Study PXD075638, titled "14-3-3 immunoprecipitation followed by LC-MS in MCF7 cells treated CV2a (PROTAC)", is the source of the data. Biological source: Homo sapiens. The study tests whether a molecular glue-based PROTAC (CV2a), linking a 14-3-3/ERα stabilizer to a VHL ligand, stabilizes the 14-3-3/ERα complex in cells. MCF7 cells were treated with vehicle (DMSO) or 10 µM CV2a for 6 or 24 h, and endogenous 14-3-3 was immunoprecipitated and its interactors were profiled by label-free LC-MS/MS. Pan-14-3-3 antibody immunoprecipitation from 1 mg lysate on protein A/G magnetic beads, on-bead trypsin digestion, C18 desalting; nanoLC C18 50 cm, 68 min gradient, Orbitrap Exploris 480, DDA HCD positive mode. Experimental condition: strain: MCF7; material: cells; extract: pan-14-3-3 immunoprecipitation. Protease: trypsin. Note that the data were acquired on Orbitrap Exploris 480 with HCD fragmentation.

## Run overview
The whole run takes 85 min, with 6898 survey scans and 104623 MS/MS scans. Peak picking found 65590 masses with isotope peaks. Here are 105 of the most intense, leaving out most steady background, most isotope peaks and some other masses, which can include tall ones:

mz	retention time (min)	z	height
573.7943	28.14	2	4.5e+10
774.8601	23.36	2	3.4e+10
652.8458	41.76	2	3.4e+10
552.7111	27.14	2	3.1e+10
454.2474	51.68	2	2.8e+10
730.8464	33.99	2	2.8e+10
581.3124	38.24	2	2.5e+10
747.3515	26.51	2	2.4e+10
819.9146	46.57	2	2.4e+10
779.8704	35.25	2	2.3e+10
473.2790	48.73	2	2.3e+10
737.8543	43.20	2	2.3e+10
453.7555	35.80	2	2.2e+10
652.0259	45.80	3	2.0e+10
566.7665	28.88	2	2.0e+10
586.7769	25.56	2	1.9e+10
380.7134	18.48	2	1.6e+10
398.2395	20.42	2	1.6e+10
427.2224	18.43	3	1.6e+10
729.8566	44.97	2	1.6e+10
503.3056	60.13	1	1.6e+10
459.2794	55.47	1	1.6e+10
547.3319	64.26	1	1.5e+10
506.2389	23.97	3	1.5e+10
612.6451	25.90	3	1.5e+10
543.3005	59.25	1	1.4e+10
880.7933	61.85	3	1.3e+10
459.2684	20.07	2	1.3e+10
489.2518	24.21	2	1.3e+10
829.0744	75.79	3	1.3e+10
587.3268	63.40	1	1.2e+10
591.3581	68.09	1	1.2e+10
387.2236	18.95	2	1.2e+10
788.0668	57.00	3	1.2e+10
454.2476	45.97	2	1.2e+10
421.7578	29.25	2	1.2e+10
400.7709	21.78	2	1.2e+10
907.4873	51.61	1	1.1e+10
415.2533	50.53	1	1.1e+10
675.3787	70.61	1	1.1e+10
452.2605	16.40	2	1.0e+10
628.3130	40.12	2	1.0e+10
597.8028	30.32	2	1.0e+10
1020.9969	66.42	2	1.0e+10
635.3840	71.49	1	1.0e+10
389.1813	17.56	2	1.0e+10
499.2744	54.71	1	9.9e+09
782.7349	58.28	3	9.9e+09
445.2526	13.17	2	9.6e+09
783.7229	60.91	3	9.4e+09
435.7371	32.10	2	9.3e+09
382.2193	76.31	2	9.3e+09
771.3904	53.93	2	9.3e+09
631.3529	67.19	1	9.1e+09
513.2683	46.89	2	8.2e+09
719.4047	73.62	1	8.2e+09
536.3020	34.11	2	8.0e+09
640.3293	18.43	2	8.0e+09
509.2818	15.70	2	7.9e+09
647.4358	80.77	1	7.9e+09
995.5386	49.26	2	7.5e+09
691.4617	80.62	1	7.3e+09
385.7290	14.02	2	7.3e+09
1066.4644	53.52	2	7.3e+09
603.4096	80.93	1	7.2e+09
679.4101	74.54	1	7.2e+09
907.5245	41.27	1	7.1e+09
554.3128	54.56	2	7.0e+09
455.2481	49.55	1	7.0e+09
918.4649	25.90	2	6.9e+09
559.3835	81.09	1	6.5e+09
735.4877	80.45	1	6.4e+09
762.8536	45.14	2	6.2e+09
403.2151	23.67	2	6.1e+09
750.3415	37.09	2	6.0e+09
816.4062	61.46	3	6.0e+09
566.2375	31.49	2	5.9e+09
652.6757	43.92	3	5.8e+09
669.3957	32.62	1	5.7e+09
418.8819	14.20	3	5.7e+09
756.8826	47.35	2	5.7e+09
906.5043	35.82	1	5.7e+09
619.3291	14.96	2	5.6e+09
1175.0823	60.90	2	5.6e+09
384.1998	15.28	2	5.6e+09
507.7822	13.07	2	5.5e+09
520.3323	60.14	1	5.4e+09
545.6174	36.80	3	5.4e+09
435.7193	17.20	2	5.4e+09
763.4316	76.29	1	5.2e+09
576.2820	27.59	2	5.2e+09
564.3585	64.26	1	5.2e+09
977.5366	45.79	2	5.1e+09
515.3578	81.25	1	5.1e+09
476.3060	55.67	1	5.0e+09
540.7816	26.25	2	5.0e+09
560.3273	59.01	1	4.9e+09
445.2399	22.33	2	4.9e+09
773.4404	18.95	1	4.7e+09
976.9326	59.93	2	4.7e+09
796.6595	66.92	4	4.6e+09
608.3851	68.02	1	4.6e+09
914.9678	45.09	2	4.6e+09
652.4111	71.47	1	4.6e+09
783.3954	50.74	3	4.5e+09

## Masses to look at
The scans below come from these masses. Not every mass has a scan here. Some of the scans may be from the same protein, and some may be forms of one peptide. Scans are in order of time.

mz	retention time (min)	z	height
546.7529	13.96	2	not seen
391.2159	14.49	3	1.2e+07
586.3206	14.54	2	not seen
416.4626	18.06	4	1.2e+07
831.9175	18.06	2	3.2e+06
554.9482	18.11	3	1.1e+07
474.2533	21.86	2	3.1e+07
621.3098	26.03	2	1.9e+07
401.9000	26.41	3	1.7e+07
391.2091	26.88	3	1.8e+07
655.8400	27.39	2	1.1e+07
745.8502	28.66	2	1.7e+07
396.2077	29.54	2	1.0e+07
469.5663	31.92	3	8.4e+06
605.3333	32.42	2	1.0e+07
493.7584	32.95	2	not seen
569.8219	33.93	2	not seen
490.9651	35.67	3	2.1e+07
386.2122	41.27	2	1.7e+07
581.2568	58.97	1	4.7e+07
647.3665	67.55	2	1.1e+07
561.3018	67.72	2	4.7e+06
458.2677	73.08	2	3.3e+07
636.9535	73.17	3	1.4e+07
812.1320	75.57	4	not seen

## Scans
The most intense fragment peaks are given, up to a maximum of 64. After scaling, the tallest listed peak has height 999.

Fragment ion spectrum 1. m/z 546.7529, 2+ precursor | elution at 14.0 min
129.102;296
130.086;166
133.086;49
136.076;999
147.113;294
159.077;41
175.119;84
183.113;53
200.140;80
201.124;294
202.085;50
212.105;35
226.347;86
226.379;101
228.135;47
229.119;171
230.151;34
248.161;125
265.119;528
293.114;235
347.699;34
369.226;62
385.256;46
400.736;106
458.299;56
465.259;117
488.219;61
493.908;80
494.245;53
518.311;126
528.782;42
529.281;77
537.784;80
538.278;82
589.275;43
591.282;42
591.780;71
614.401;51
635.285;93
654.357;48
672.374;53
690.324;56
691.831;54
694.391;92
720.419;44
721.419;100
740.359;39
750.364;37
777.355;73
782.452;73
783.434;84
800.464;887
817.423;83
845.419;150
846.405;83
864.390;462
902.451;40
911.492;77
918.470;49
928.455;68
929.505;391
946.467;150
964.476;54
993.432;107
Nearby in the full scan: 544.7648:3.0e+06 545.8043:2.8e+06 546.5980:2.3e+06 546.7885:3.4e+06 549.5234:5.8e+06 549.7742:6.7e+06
Fragment matches: 147.113 [y1 +K]; 589.275 [y5]; 690.324 [y6 +T]; 777.355 [y7 +S]; 864.390 [y8 +S]; 993.432 [y9 +E]; 229.119 [b2 +VE]; 129.102 [y1-H2O]; 130.086 [y1-NH3]; 488.219 [y9-H2O 2+]; 201.124 [a2]
Proposed sequence: VESSTSSHMK 99%

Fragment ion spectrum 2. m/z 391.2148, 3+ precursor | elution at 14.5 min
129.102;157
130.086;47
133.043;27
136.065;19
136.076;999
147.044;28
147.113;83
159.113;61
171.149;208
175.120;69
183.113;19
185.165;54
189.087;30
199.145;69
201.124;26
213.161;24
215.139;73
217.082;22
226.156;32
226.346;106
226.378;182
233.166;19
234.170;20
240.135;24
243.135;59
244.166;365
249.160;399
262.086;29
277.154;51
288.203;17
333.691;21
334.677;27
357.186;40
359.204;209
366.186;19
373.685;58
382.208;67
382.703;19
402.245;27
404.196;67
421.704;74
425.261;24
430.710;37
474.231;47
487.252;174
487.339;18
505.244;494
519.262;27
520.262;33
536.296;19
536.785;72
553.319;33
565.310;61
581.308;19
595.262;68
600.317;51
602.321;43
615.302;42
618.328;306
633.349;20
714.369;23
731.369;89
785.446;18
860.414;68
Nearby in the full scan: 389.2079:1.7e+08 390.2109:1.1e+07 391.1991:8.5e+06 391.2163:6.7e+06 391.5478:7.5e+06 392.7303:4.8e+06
Fragment matches: 175.120 [y1 +R]; 359.204 [y3 +PS]; 474.231 [y4 +D]; 602.321 [y5 +K]; 731.369 [y6 +E]; 366.186 [y6 2+]; 860.414 [y7 +E]; 430.710 [y7 2+]; 487.252 [y8 2+ +L]; 536.785 [y9 2+ +V]; 199.145 [b2 +VV]; 357.186 [y6-H2O 2+]; 421.704 [y7-H2O 2+]; 171.149 [a2]
Proposed sequence: VVLEEKDPSR 99%

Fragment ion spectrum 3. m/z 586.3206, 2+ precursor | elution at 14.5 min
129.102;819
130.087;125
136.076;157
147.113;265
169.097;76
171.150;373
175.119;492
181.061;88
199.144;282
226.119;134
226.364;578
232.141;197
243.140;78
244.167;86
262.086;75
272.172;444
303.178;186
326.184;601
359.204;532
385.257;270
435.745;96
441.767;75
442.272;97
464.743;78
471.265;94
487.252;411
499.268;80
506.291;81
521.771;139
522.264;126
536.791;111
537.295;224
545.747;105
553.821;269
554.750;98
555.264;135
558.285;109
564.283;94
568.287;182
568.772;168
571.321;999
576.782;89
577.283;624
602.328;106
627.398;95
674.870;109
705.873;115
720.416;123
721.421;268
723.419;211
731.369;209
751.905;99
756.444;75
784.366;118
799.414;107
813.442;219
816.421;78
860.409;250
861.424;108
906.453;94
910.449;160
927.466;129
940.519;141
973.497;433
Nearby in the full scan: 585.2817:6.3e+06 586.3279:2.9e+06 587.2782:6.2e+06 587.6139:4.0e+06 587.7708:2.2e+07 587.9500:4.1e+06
Same neutral mass as scan 2, at another charge and at about the same time. Recurring here: scan 2's b2, y1, y3, y5, y6, y7, y8 2+ and y9 2+.
Fragment matches: 175.119 [y1 +R]; 359.204 [y3 +PS]; 602.328 [y5 +KD]; 731.369 [y6 +E]; 860.409 [y7 +E]; 973.497 [y8 +L]; 487.252 [y8 2+]; 536.791 [y9 2+ +V]; 199.144 [b2 +VV]; 813.442 [b7]; 499.268 [b9 2+ +PS]; 171.150 [a2]
Proposed sequence: VVLEEKDPSR 99%

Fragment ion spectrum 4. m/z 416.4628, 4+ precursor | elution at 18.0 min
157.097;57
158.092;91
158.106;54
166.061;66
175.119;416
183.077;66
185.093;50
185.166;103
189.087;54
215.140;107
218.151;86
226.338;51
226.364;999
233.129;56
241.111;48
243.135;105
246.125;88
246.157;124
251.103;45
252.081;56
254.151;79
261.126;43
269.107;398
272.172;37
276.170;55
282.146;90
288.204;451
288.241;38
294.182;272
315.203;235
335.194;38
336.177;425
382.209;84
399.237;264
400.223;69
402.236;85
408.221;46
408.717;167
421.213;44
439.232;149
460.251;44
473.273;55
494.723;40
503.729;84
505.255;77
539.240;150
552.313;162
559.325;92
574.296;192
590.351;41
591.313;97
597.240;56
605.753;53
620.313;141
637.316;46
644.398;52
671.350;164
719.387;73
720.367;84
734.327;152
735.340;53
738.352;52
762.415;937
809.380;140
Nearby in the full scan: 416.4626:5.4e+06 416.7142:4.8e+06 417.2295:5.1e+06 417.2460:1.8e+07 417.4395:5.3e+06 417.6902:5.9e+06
Fragment matches: 218.151 [y2 +AK]; 315.203 [y3 +P]; 158.106 [y3 2+]; 402.236 [y4 +S]; 473.273 [y5 +A]; 269.107 [b2 +MH]; 503.729 [b9 2+]; 539.240 [b10 2+ +A]; 494.723 [b9-H2O 2+]; 241.111 [a2]
Proposed sequence: MHPSLSHSEALASPAK 90%

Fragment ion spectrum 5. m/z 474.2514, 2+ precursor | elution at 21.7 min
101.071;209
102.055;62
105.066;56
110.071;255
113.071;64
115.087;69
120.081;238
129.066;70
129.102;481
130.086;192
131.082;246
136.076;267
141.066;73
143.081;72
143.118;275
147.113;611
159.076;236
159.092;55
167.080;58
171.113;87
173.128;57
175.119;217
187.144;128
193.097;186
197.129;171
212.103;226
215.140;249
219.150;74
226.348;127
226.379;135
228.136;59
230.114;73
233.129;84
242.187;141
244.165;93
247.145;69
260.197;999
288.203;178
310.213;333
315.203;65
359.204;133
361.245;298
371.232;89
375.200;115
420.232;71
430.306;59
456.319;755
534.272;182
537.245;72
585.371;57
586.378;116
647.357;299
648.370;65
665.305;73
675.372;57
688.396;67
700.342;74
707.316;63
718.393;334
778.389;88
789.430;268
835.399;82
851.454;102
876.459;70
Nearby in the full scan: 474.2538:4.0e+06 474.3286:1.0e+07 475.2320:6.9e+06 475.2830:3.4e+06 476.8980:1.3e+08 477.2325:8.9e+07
Fragment matches: 147.113 [y1 +K]; 260.197 [y2 +L]; 420.232 [y3 +C[Carbamidomethyl]]; 534.272 [y4 +N]; 647.357 [y5 +L]; 718.393 [y6 +A]; 789.430 [y7 +A]; 876.459 [y8 +S]; 159.076 [b2 +AS]; 230.114 [b3 +A]; 129.102 [y1-H2O]; 130.086 [y1-NH3]; 242.187 [y2-H2O]; 141.066 [b2-H2O]; 212.103 [b3-H2O]; 131.082 [a2]
Proposed sequence: ASAALNC[Carbamidomethyl]LK 99%

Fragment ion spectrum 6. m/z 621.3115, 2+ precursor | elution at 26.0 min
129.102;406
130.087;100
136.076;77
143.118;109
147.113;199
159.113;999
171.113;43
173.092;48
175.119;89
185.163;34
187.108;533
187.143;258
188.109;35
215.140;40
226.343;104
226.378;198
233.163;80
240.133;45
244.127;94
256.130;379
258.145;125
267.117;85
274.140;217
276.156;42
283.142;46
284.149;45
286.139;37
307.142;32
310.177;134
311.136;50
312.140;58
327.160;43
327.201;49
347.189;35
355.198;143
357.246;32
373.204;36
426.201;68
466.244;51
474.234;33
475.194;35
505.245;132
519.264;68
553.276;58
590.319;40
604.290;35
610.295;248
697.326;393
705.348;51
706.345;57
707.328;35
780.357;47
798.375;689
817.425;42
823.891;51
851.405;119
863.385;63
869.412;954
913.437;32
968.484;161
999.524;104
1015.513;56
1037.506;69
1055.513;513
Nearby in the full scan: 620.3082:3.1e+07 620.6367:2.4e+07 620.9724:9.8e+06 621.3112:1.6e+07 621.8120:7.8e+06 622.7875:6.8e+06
Fragment matches: 175.119 [y1 +R]; 466.244 [y4 +GFS]; 553.276 [y5 +S]; 610.295 [y6 +G]; 697.326 [y7 +S]; 798.375 [y8 +T]; 869.412 [y9 +A]; 968.484 [y10 +V]; 1055.513 [y11 +S]; 187.108 [b2 +SV]; 274.140 [b3 +S]; 780.357 [y8-H2O]; 851.405 [y9-H2O]; 426.201 [y9-H2O 2+]; 1037.506 [y11-H2O]; 256.130 [b3-H2O]; 355.198 [b4-H2O]; 159.113 [a2]; 143.118 [int(VA-CO)]; 171.113 [int(VA)]; 173.092 [int(AT)]; 240.133 [int(SVA-H2O)]; 258.145 [int(SVA)]
Proposed sequence: SVSVATSGSGFSR 99%

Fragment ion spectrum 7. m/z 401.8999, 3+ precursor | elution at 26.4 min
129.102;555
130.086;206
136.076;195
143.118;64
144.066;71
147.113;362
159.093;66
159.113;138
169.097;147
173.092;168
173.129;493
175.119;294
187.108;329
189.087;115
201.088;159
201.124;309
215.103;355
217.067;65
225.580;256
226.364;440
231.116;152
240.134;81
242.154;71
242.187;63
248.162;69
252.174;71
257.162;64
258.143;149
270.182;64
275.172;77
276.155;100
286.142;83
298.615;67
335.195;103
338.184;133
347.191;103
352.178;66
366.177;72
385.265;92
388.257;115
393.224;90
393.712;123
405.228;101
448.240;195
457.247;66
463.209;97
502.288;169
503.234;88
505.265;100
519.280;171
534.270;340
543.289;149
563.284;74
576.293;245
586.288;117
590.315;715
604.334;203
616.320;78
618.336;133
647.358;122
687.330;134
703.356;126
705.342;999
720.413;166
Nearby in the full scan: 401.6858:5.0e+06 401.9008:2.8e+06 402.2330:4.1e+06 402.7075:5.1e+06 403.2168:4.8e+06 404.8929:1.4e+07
Fragment matches: 147.113 [y1 +K]; 275.172 [y2 +Q]; 388.257 [y3 +I]; 502.288 [y8 2+]; 335.195 [y8 3+]; 201.124 [b2 +SL]; 338.184 [b3 +H]; 703.356 [b6 +LDH]; 352.178 [b6 2+]; 129.102 [y1-H2O]; 130.086 [y1-NH3]; 257.162 [y2-H2O]; 258.143 [y2-NH3]; 173.129 [a2]
Proposed sequence: SLHLDHIIQK 99%

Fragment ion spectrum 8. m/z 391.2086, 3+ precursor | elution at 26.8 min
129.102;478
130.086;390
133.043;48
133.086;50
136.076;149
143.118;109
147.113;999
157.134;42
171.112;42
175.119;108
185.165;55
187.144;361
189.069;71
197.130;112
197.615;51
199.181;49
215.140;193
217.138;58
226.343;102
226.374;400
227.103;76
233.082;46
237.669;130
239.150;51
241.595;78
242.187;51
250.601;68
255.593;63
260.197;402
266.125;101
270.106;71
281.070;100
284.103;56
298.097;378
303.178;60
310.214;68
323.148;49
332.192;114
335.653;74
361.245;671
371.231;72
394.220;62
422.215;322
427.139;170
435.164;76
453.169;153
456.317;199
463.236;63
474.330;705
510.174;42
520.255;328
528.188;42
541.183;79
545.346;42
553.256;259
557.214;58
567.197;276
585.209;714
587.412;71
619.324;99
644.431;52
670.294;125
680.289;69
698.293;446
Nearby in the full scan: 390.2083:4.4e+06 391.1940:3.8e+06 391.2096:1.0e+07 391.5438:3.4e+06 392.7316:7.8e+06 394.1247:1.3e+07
Fragment matches: 147.113 [y1 +K]; 260.197 [y2 +I]; 361.245 [y3 +T]; 474.330 [y4 +L]; 237.669 [y4 2+]; 587.412 [y5 +L]; 644.431 [y6 +G]; 298.097 [b2 +C[Carbamidomethyl]H]; 427.139 [b3 +E]; 528.188 [b4 +T]; 585.209 [b5 +G]; 698.293 [b6 +L]; 129.102 [y1-H2O]; 130.086 [y1-NH3]; 242.187 [y2-H2O]; 456.317 [y4-H2O]; 510.174 [b4-H2O]; 255.593 [b4-H2O 2+]; 567.197 [b5-H2O]; 284.103 [b5-H2O 2+]; 680.289 [b6-H2O]; 133.043 [a1]; 557.214 [a5]; 670.294 [a6]; 143.118 [int(GL-CO)]; 171.112 [int(GL)]; 187.144 [int(LT-CO)]; 197.130 [int(LT-H2O)]; 215.140 [int(LT)]
Proposed sequence: C[Carbamidomethyl]HETGLLTIK 99%

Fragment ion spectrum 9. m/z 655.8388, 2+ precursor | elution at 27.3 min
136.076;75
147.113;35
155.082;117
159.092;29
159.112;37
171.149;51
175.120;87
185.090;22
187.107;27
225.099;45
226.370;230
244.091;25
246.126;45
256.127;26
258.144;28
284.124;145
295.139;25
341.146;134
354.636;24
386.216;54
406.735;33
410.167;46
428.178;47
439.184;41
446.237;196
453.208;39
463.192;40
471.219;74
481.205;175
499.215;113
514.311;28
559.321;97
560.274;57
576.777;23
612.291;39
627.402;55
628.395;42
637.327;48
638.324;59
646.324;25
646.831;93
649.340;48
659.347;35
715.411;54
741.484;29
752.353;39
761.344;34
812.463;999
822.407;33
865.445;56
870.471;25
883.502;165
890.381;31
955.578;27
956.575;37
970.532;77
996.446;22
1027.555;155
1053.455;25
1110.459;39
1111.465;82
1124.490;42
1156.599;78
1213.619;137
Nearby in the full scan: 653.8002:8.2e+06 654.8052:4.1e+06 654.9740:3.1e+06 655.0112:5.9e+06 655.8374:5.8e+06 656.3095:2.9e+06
Fragment matches: 175.120 [y1 +R]; 446.237 [y4 +PSS]; 559.321 [y5 +L]; 715.411 [y7 +GV]; 812.463 [y8 +P]; 406.735 [y8 2+]; 883.502 [y9 +A]; 970.532 [y10 +S]; 1027.555 [y11 +G]; 1156.599 [y12 +E]; 1213.619 [y13 +G]; 155.082 [b2 +PG]; 284.124 [b3 +E]; 341.146 [b4 +G]; 428.178 [b5 +S]; 499.215 [b6 +A]; 752.353 [b9 +PGV]; 865.445 [b10 +L]; 410.167 [b5-H2O]; 481.205 [b6-H2O]; 256.127 [a3]; 471.219 [a6]; 646.831 [prec-H2O 2+]; 185.090 [int(PS)]; 244.091 [int(GEG)]
Proposed sequence: PGEGSAPGVLPSSR 99%

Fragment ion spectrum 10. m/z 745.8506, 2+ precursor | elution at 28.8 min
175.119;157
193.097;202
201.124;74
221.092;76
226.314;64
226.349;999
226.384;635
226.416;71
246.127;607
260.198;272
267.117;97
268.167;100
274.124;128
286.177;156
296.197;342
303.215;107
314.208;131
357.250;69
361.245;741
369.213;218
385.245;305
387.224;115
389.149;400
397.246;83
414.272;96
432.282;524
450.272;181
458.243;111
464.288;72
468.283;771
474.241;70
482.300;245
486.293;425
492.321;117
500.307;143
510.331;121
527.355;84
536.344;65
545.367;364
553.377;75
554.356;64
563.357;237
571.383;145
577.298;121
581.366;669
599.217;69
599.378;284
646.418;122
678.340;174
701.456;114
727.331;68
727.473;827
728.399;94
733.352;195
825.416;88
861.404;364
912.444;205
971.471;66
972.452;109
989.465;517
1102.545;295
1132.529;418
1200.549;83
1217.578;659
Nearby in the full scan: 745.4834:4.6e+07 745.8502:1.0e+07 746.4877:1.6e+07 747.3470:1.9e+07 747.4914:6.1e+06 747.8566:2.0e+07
Fragment matches: 175.119 [y1 +R]; 733.352 [y6]; 861.404 [y7 +Q]; 989.465 [y8 +Q]; 1102.545 [y9 +I]; 1217.578 [y10 +D]; 274.124 [b2 +C[Carbamidomethyl]I]; 389.149 [b3 +D]; 972.452 [y8-NH3]; 1200.549 [y10-NH3]; 246.127 [a2]
Proposed sequence: C[Carbamidomethyl]IDIQQSNEVER 99%

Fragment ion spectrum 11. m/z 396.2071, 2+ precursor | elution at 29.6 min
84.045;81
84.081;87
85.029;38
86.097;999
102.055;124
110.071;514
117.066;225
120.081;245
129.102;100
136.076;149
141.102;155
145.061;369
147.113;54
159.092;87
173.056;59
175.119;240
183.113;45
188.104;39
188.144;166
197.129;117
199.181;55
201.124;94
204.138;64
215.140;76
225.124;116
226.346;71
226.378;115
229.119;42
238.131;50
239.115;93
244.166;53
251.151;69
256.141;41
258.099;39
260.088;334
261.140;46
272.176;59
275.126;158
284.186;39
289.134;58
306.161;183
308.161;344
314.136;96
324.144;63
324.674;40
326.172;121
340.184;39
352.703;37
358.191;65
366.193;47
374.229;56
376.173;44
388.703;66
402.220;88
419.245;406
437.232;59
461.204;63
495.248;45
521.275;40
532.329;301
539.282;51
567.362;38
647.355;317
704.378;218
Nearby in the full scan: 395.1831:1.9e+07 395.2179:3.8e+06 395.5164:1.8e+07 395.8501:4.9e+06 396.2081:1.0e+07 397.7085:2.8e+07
Fragment matches: 175.119 [y1 +R]; 306.161 [y2 +M]; 419.245 [y3 +L]; 532.329 [y4 +L]; 647.355 [y5 +D]; 704.378 [y6 +G]; 145.061 [b2 +SG]; 260.088 [b3 +D]; 289.134 [y2-NH3]; 402.220 [y3-NH3]; 117.066 [a2]; 173.056 [int(GD)]; 201.124 [int(DL-CO)]; 229.119 [int(DL)]; 86.097 [immonium L/I]
Proposed sequence: SGDLLMR 99%

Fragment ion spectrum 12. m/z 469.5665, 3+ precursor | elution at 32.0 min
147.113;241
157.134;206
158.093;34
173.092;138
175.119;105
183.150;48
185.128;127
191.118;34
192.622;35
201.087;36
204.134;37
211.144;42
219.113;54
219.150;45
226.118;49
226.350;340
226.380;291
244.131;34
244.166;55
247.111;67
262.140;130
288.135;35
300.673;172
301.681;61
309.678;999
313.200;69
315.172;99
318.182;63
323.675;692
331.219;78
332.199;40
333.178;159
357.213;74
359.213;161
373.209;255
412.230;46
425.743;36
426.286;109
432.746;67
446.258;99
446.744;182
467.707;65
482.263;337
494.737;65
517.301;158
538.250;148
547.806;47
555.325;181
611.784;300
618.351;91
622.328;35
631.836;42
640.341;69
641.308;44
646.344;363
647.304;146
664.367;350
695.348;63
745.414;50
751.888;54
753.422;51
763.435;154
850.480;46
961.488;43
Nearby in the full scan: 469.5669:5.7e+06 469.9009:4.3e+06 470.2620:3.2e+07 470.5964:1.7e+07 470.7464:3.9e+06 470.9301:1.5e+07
Fragment matches: 175.119 [y1 +R]; 331.219 [y2 +R]; 494.737 [y8 2+]; 538.250 [y9 2+ +S]; 611.784 [y10 2+ +F]; 647.304 [y11 2+ +A]; 185.128 [b2 +LA]; 332.199 [b3 +F]; 158.093 [y1-NH3]; 641.308 [y5-NH3]; 157.134 [a2]
Proposed sequence: LAFSAVC[Carbamidomethyl]PDDRR 99%
Probable second peptide in the scan: RGVLEPLENLHK/3 at m/z 468.94, with 147.113 [y1]; 313.200 [b3]; 426.286 [b4]; 555.325 [b5]; 640.341 [y5]; 753.422 [y6]; 850.480 [y7]

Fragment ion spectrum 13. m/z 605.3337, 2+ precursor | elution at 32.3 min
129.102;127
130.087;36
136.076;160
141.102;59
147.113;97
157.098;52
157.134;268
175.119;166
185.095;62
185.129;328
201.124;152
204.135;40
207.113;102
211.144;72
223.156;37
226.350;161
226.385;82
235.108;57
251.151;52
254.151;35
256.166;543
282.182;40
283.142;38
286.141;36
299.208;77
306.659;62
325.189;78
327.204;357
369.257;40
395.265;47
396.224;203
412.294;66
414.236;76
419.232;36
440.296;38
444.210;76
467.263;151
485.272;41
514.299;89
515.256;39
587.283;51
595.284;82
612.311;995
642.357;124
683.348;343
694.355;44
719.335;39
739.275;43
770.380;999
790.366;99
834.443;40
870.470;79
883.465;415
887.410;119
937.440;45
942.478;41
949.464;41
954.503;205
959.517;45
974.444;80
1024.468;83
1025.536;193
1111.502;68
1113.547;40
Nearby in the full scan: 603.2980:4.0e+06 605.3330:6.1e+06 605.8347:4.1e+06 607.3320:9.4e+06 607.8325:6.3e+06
Fragment matches: 175.119 [y1 +R]; 515.256 [y4 +PNE]; 612.311 [y5 +P]; 683.348 [y6 +A]; 770.380 [y7 +S]; 883.465 [y8 +L]; 954.503 [y9 +A]; 1025.536 [y10 +A]; 185.129 [b2 +AL]; 256.166 [b3 +A]; 327.204 [b4 +A]; 595.284 [y5-NH3]; 157.134 [a2]; 299.208 [a4]; 201.124 [int(LS)]
Proposed sequence: ALAALSAPPNER 99%

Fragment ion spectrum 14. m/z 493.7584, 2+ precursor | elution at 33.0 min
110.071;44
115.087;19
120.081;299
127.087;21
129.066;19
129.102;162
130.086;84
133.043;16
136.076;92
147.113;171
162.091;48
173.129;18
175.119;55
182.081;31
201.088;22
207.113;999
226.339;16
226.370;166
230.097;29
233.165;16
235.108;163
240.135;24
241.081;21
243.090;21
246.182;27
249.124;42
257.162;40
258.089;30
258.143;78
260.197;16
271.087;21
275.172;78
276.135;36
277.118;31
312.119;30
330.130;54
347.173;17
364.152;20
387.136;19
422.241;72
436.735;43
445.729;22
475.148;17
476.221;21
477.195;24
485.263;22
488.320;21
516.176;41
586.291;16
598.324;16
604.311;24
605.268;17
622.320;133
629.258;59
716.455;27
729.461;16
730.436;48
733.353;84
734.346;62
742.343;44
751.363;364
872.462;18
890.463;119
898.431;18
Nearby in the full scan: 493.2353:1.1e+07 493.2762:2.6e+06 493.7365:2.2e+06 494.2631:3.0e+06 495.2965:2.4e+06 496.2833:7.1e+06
Fragment matches: no ion series assigned
Proposed sequence: no reliable match

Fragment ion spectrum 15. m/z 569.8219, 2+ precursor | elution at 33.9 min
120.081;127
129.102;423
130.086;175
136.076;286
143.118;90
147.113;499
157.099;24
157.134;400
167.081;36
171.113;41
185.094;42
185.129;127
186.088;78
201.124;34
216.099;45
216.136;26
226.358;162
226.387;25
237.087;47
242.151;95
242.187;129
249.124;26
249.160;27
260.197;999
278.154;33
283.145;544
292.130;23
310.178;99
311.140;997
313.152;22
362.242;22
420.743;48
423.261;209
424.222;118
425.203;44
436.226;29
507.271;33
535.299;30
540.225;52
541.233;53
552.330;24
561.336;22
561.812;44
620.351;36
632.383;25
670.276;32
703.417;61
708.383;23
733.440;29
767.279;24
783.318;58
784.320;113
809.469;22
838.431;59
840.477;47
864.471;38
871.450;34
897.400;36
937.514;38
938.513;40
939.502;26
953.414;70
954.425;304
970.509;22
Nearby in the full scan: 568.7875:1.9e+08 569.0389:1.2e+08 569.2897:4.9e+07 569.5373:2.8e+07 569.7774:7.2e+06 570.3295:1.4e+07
Fragment matches: 147.113 [y1 +K]; 278.154 [y2 +M]; 632.383 [y5 +LIQ]; 703.417 [y6 +A]; 840.477 [y7 +H]; 420.743 [y7 2+]; 186.088 [b2 +AN]; 436.226 [b4 +LH]; 507.271 [b5 +A]; 620.351 [b6 +L]; 733.440 [b7 +I]; 129.102 [y1-H2O]; 130.086 [y1-NH3]
Proposed sequence: ANLHALIQMK 90%

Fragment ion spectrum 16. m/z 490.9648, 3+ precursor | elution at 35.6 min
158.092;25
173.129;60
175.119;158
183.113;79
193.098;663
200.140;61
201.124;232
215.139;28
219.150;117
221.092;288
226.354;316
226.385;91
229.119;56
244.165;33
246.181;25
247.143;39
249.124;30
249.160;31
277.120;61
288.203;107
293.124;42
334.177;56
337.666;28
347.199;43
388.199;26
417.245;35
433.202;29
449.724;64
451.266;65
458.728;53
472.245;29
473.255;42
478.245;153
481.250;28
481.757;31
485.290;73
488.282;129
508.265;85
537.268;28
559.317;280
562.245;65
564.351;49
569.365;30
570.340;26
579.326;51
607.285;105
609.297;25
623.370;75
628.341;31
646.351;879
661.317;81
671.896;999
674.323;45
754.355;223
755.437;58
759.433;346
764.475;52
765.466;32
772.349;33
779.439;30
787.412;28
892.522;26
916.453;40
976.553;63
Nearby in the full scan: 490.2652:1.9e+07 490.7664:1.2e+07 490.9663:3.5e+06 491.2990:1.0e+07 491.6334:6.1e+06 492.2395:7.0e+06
Fragment matches: 175.119 [y1 +R]; 451.266 [y3 +IY]; 564.351 [y4 +I]; 764.475 [y6 +SL]; 976.553 [y8 +PD]; 623.370 [y10 2+ +LR]; 671.896 [y11 2+ +P]; 158.092 [y1-NH3]; 485.290 [prec-NH3 3+]; 579.326 [int(PLRPD)]
Proposed sequence: KPLRPDSLIIYR 98%

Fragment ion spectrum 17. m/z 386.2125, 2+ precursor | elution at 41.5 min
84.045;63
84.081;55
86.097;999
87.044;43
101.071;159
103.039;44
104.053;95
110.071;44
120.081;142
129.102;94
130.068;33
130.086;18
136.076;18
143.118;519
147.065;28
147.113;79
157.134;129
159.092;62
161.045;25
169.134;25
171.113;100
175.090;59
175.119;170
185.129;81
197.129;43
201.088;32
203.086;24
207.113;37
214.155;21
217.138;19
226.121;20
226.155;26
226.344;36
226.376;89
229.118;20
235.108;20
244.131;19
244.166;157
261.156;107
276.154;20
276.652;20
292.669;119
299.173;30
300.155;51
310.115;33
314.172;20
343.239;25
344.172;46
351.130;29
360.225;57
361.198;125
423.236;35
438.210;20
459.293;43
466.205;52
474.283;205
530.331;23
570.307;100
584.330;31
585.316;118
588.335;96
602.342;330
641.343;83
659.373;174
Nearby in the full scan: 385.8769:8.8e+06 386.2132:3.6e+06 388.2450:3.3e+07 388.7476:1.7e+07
Fragment matches: no ion series assigned
Proposed sequence: unidentified

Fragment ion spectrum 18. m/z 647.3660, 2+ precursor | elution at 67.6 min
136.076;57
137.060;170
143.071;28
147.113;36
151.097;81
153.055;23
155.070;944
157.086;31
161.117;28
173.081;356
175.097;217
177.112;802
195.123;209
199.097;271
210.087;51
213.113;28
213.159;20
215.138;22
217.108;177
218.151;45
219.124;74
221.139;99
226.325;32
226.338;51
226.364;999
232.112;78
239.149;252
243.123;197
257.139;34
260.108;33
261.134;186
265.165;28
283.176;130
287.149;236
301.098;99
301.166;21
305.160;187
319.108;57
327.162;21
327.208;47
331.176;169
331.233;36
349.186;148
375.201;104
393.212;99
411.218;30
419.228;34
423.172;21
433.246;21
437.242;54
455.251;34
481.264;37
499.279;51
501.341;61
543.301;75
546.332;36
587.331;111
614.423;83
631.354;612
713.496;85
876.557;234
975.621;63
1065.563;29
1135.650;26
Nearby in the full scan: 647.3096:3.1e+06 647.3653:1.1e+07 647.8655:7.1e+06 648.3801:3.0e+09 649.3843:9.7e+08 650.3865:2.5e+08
Fragment matches: 147.113 [y1 +K]; 218.151 [y2 +A]; 331.233 [y3 +I]; 501.341 [y5 +GL]; 614.423 [y6 +L]; 713.496 [y7 +V]; 876.557 [y8 +Y]; 975.621 [y9 +V]; 1135.650 [y10 +C[Carbamidomethyl]]; 319.108 [b3 +GTC[Carbamidomethyl]]; 301.098 [b3-H2O]; 136.076 [immonium Y]
Proposed sequence: GTC[Carbamidomethyl]VYVLGLIAK 90%

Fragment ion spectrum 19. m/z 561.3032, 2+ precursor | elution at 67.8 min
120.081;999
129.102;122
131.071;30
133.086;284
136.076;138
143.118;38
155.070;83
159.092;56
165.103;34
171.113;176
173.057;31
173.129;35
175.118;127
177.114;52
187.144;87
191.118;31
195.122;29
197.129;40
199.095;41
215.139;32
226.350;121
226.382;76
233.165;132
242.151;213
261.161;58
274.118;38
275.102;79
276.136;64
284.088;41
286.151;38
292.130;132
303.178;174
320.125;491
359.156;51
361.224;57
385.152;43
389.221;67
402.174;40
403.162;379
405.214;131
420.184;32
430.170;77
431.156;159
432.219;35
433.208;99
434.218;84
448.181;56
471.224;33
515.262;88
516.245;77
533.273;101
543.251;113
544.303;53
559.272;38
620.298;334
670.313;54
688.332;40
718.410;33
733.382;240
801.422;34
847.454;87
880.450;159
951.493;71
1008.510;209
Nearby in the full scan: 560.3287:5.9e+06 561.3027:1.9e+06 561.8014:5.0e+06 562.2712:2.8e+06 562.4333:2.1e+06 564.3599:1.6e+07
Fragment matches: 175.118 [y1 +R]; 303.178 [y2 +Q]; 434.218 [y3 +M]; 620.298 [y4 +W]; 733.382 [y5 +L]; 880.450 [y6 +F]; 951.493 [y7 +A]; 1008.510 [y8 +G]; 171.113 [b2 +LG]; 242.151 [b3 +A]; 389.221 [b4 +F]; 286.151 [y2-NH3]; 432.219 [y6-NH3 2+]; 143.118 [a2]; 361.224 [a4]; 233.165 [int(FL-CO)]; 261.161 [int(FL)]; 276.136 [int(GAF)]; 559.272 [int(LWMQ)]; 120.081 [immonium F]; 159.092 [immonium W]
Proposed sequence: LGAFLWMQR 90%

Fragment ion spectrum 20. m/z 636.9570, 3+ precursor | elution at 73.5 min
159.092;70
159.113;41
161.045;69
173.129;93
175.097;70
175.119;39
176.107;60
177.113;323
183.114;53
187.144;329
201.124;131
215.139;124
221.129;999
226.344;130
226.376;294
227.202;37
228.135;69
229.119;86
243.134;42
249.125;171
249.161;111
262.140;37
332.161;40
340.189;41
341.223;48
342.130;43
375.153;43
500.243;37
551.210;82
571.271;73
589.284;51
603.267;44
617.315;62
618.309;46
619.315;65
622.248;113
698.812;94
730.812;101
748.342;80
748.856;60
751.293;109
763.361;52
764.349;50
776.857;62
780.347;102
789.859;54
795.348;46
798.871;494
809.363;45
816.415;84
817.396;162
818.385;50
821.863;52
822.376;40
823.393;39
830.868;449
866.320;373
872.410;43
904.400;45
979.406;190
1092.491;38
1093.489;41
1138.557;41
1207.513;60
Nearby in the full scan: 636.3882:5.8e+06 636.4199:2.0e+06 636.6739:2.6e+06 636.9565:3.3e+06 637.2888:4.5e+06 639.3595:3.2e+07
Fragment matches: 262.140 [y2 +DK]; 551.210 [y4 +C[Carbamidomethyl]E]; 622.248 [y5 +A]; 751.293 [y6 +E]; 866.320 [y7 +D]; 979.406 [y8 +L]; 1092.491 [y9 +I]; 1207.513 [y10 +D]; 215.139 [b2 +TI]; 589.284 [b6]; 817.396 [b8 +LD]; 795.348 [y14-H2O 2+]; 571.271 [b6-H2O]; 187.144 [a2]; 375.153 [int(SSEA)]; 1093.489 [y9 M+1]
Proposed sequence: TISSEALDILDEAC[Carbamidomethyl]EDK 90%

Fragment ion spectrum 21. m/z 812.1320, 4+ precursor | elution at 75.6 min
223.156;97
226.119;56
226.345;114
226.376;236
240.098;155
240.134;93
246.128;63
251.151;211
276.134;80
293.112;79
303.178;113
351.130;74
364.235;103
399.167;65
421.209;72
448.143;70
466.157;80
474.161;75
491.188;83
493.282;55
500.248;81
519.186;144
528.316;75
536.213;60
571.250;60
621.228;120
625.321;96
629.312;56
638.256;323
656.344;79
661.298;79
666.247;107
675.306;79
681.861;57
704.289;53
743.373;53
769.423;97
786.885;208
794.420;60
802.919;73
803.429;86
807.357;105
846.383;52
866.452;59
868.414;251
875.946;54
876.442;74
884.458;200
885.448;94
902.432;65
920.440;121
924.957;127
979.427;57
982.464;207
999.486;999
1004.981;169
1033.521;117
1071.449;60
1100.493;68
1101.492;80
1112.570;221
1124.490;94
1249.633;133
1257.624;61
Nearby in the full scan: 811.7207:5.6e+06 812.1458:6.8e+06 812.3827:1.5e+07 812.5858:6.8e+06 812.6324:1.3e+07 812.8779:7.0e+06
Fragment matches: 807.357 [y6]; 920.440 [y7 +L]; 1033.521 [y8 +L]; 1257.624 [y10 +SH]; 629.312 [y10 2+]; 743.373 [y12 2+ +EV]; 786.885 [y13 2+ +S]; 868.414 [y14 2+ +Y]; 924.957 [y15 2+ +L]; 1004.981 [y16 2+ +C[Carbamidomethyl]]; 421.209 [b3 +EKY]; 1124.490 [b9]; 902.432 [y7-H2O]; 240.134 [b2-H2O]; 500.248 [b4-H2O]; 364.235 [int(HLL)]; 704.289 [int(PQTFDD)]
Proposed sequence: EKYPQTFDDIC[Carbamidomethyl]LYSEVSHLLSHC[Carbamidomethyl]TFR 90%

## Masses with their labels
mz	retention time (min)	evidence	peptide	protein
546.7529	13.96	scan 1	VESSTSSHMK	RICTOR
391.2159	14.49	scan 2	VVLEEKDPSR	RGS12
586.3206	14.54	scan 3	VVLEEKDPSR	RGS12
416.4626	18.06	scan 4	MHPSLSHSEALASPAK	RICTOR
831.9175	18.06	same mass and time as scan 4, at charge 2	MHPSLSHSEALASPAK	RICTOR
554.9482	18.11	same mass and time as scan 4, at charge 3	MHPSLSHSEALASPAK	RICTOR
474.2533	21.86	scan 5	ASAALNC[Carbamidomethyl]LK	RICTOR
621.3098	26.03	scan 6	SVSVATSGSGFSR	FAM110C
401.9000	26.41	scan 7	SLHLDHIIQK	RICTOR
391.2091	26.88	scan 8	C[Carbamidomethyl]HETGLLTIK	RICTOR
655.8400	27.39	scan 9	PGEGSAPGVLPSSR	PLEKHA2
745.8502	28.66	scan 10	C[Carbamidomethyl]IDIQQSNEVER	RICTOR
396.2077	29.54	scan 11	SGDLLMR	PLEKHA2
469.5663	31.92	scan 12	LAFSAVC[Carbamidomethyl]PDDRR	RGS12
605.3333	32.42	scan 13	ALAALSAPPNER	FAM110C
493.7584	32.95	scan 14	unassigned	-
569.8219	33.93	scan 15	ANLHALIQMK	RICTOR
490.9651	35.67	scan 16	KPLRPDSLIIYR	FAM110C
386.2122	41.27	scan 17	unassigned	-
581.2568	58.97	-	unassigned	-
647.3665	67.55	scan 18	GTC[Carbamidomethyl]VYVLGLIAK	RICTOR
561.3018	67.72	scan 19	LGAFLWMQR	TCEAL4 (or a close relative)
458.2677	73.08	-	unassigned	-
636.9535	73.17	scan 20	TISSEALDILDEAC[Carbamidomethyl]EDK	RICTOR
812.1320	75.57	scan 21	EKYPQTFDDIC[Carbamidomethyl]LYSEVSHLLSHC[Carbamidomethyl]TFR	RICTOR

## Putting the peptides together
- Scans 1, 4, 5, 7, 8, 10, 15, 18, 20 and 21: 10 peptides of Rapamycin-insensitive companion of mTOR (RICTOR, Q6R327). These scans cover residues 132-143, 469-477, 491-500, 765-791, 966-977, 1205-1214, 1341-1356 and 1631-1666 of its 1708 residues.
- Scans 2, 3 and 12: 2 peptides of Regulator of G-protein signaling 12 (RGS12, O14924). These scans cover residues 299-310 and 1099-1108 of its 1447 residues.
- Scans 6, 13 and 16: 3 peptides of Protein FAM110C (FAM110C, Q1W6H9). These scans cover residues 3-14, 93-104 and 250-262 of its 321 residues.
- Scans 9 and 11: 2 peptides of Pleckstrin homology domain-containing family A member 2 (PLEKHA2, Q9HB19). These scans cover residues 257-263 and 383-396 of its 425 residues.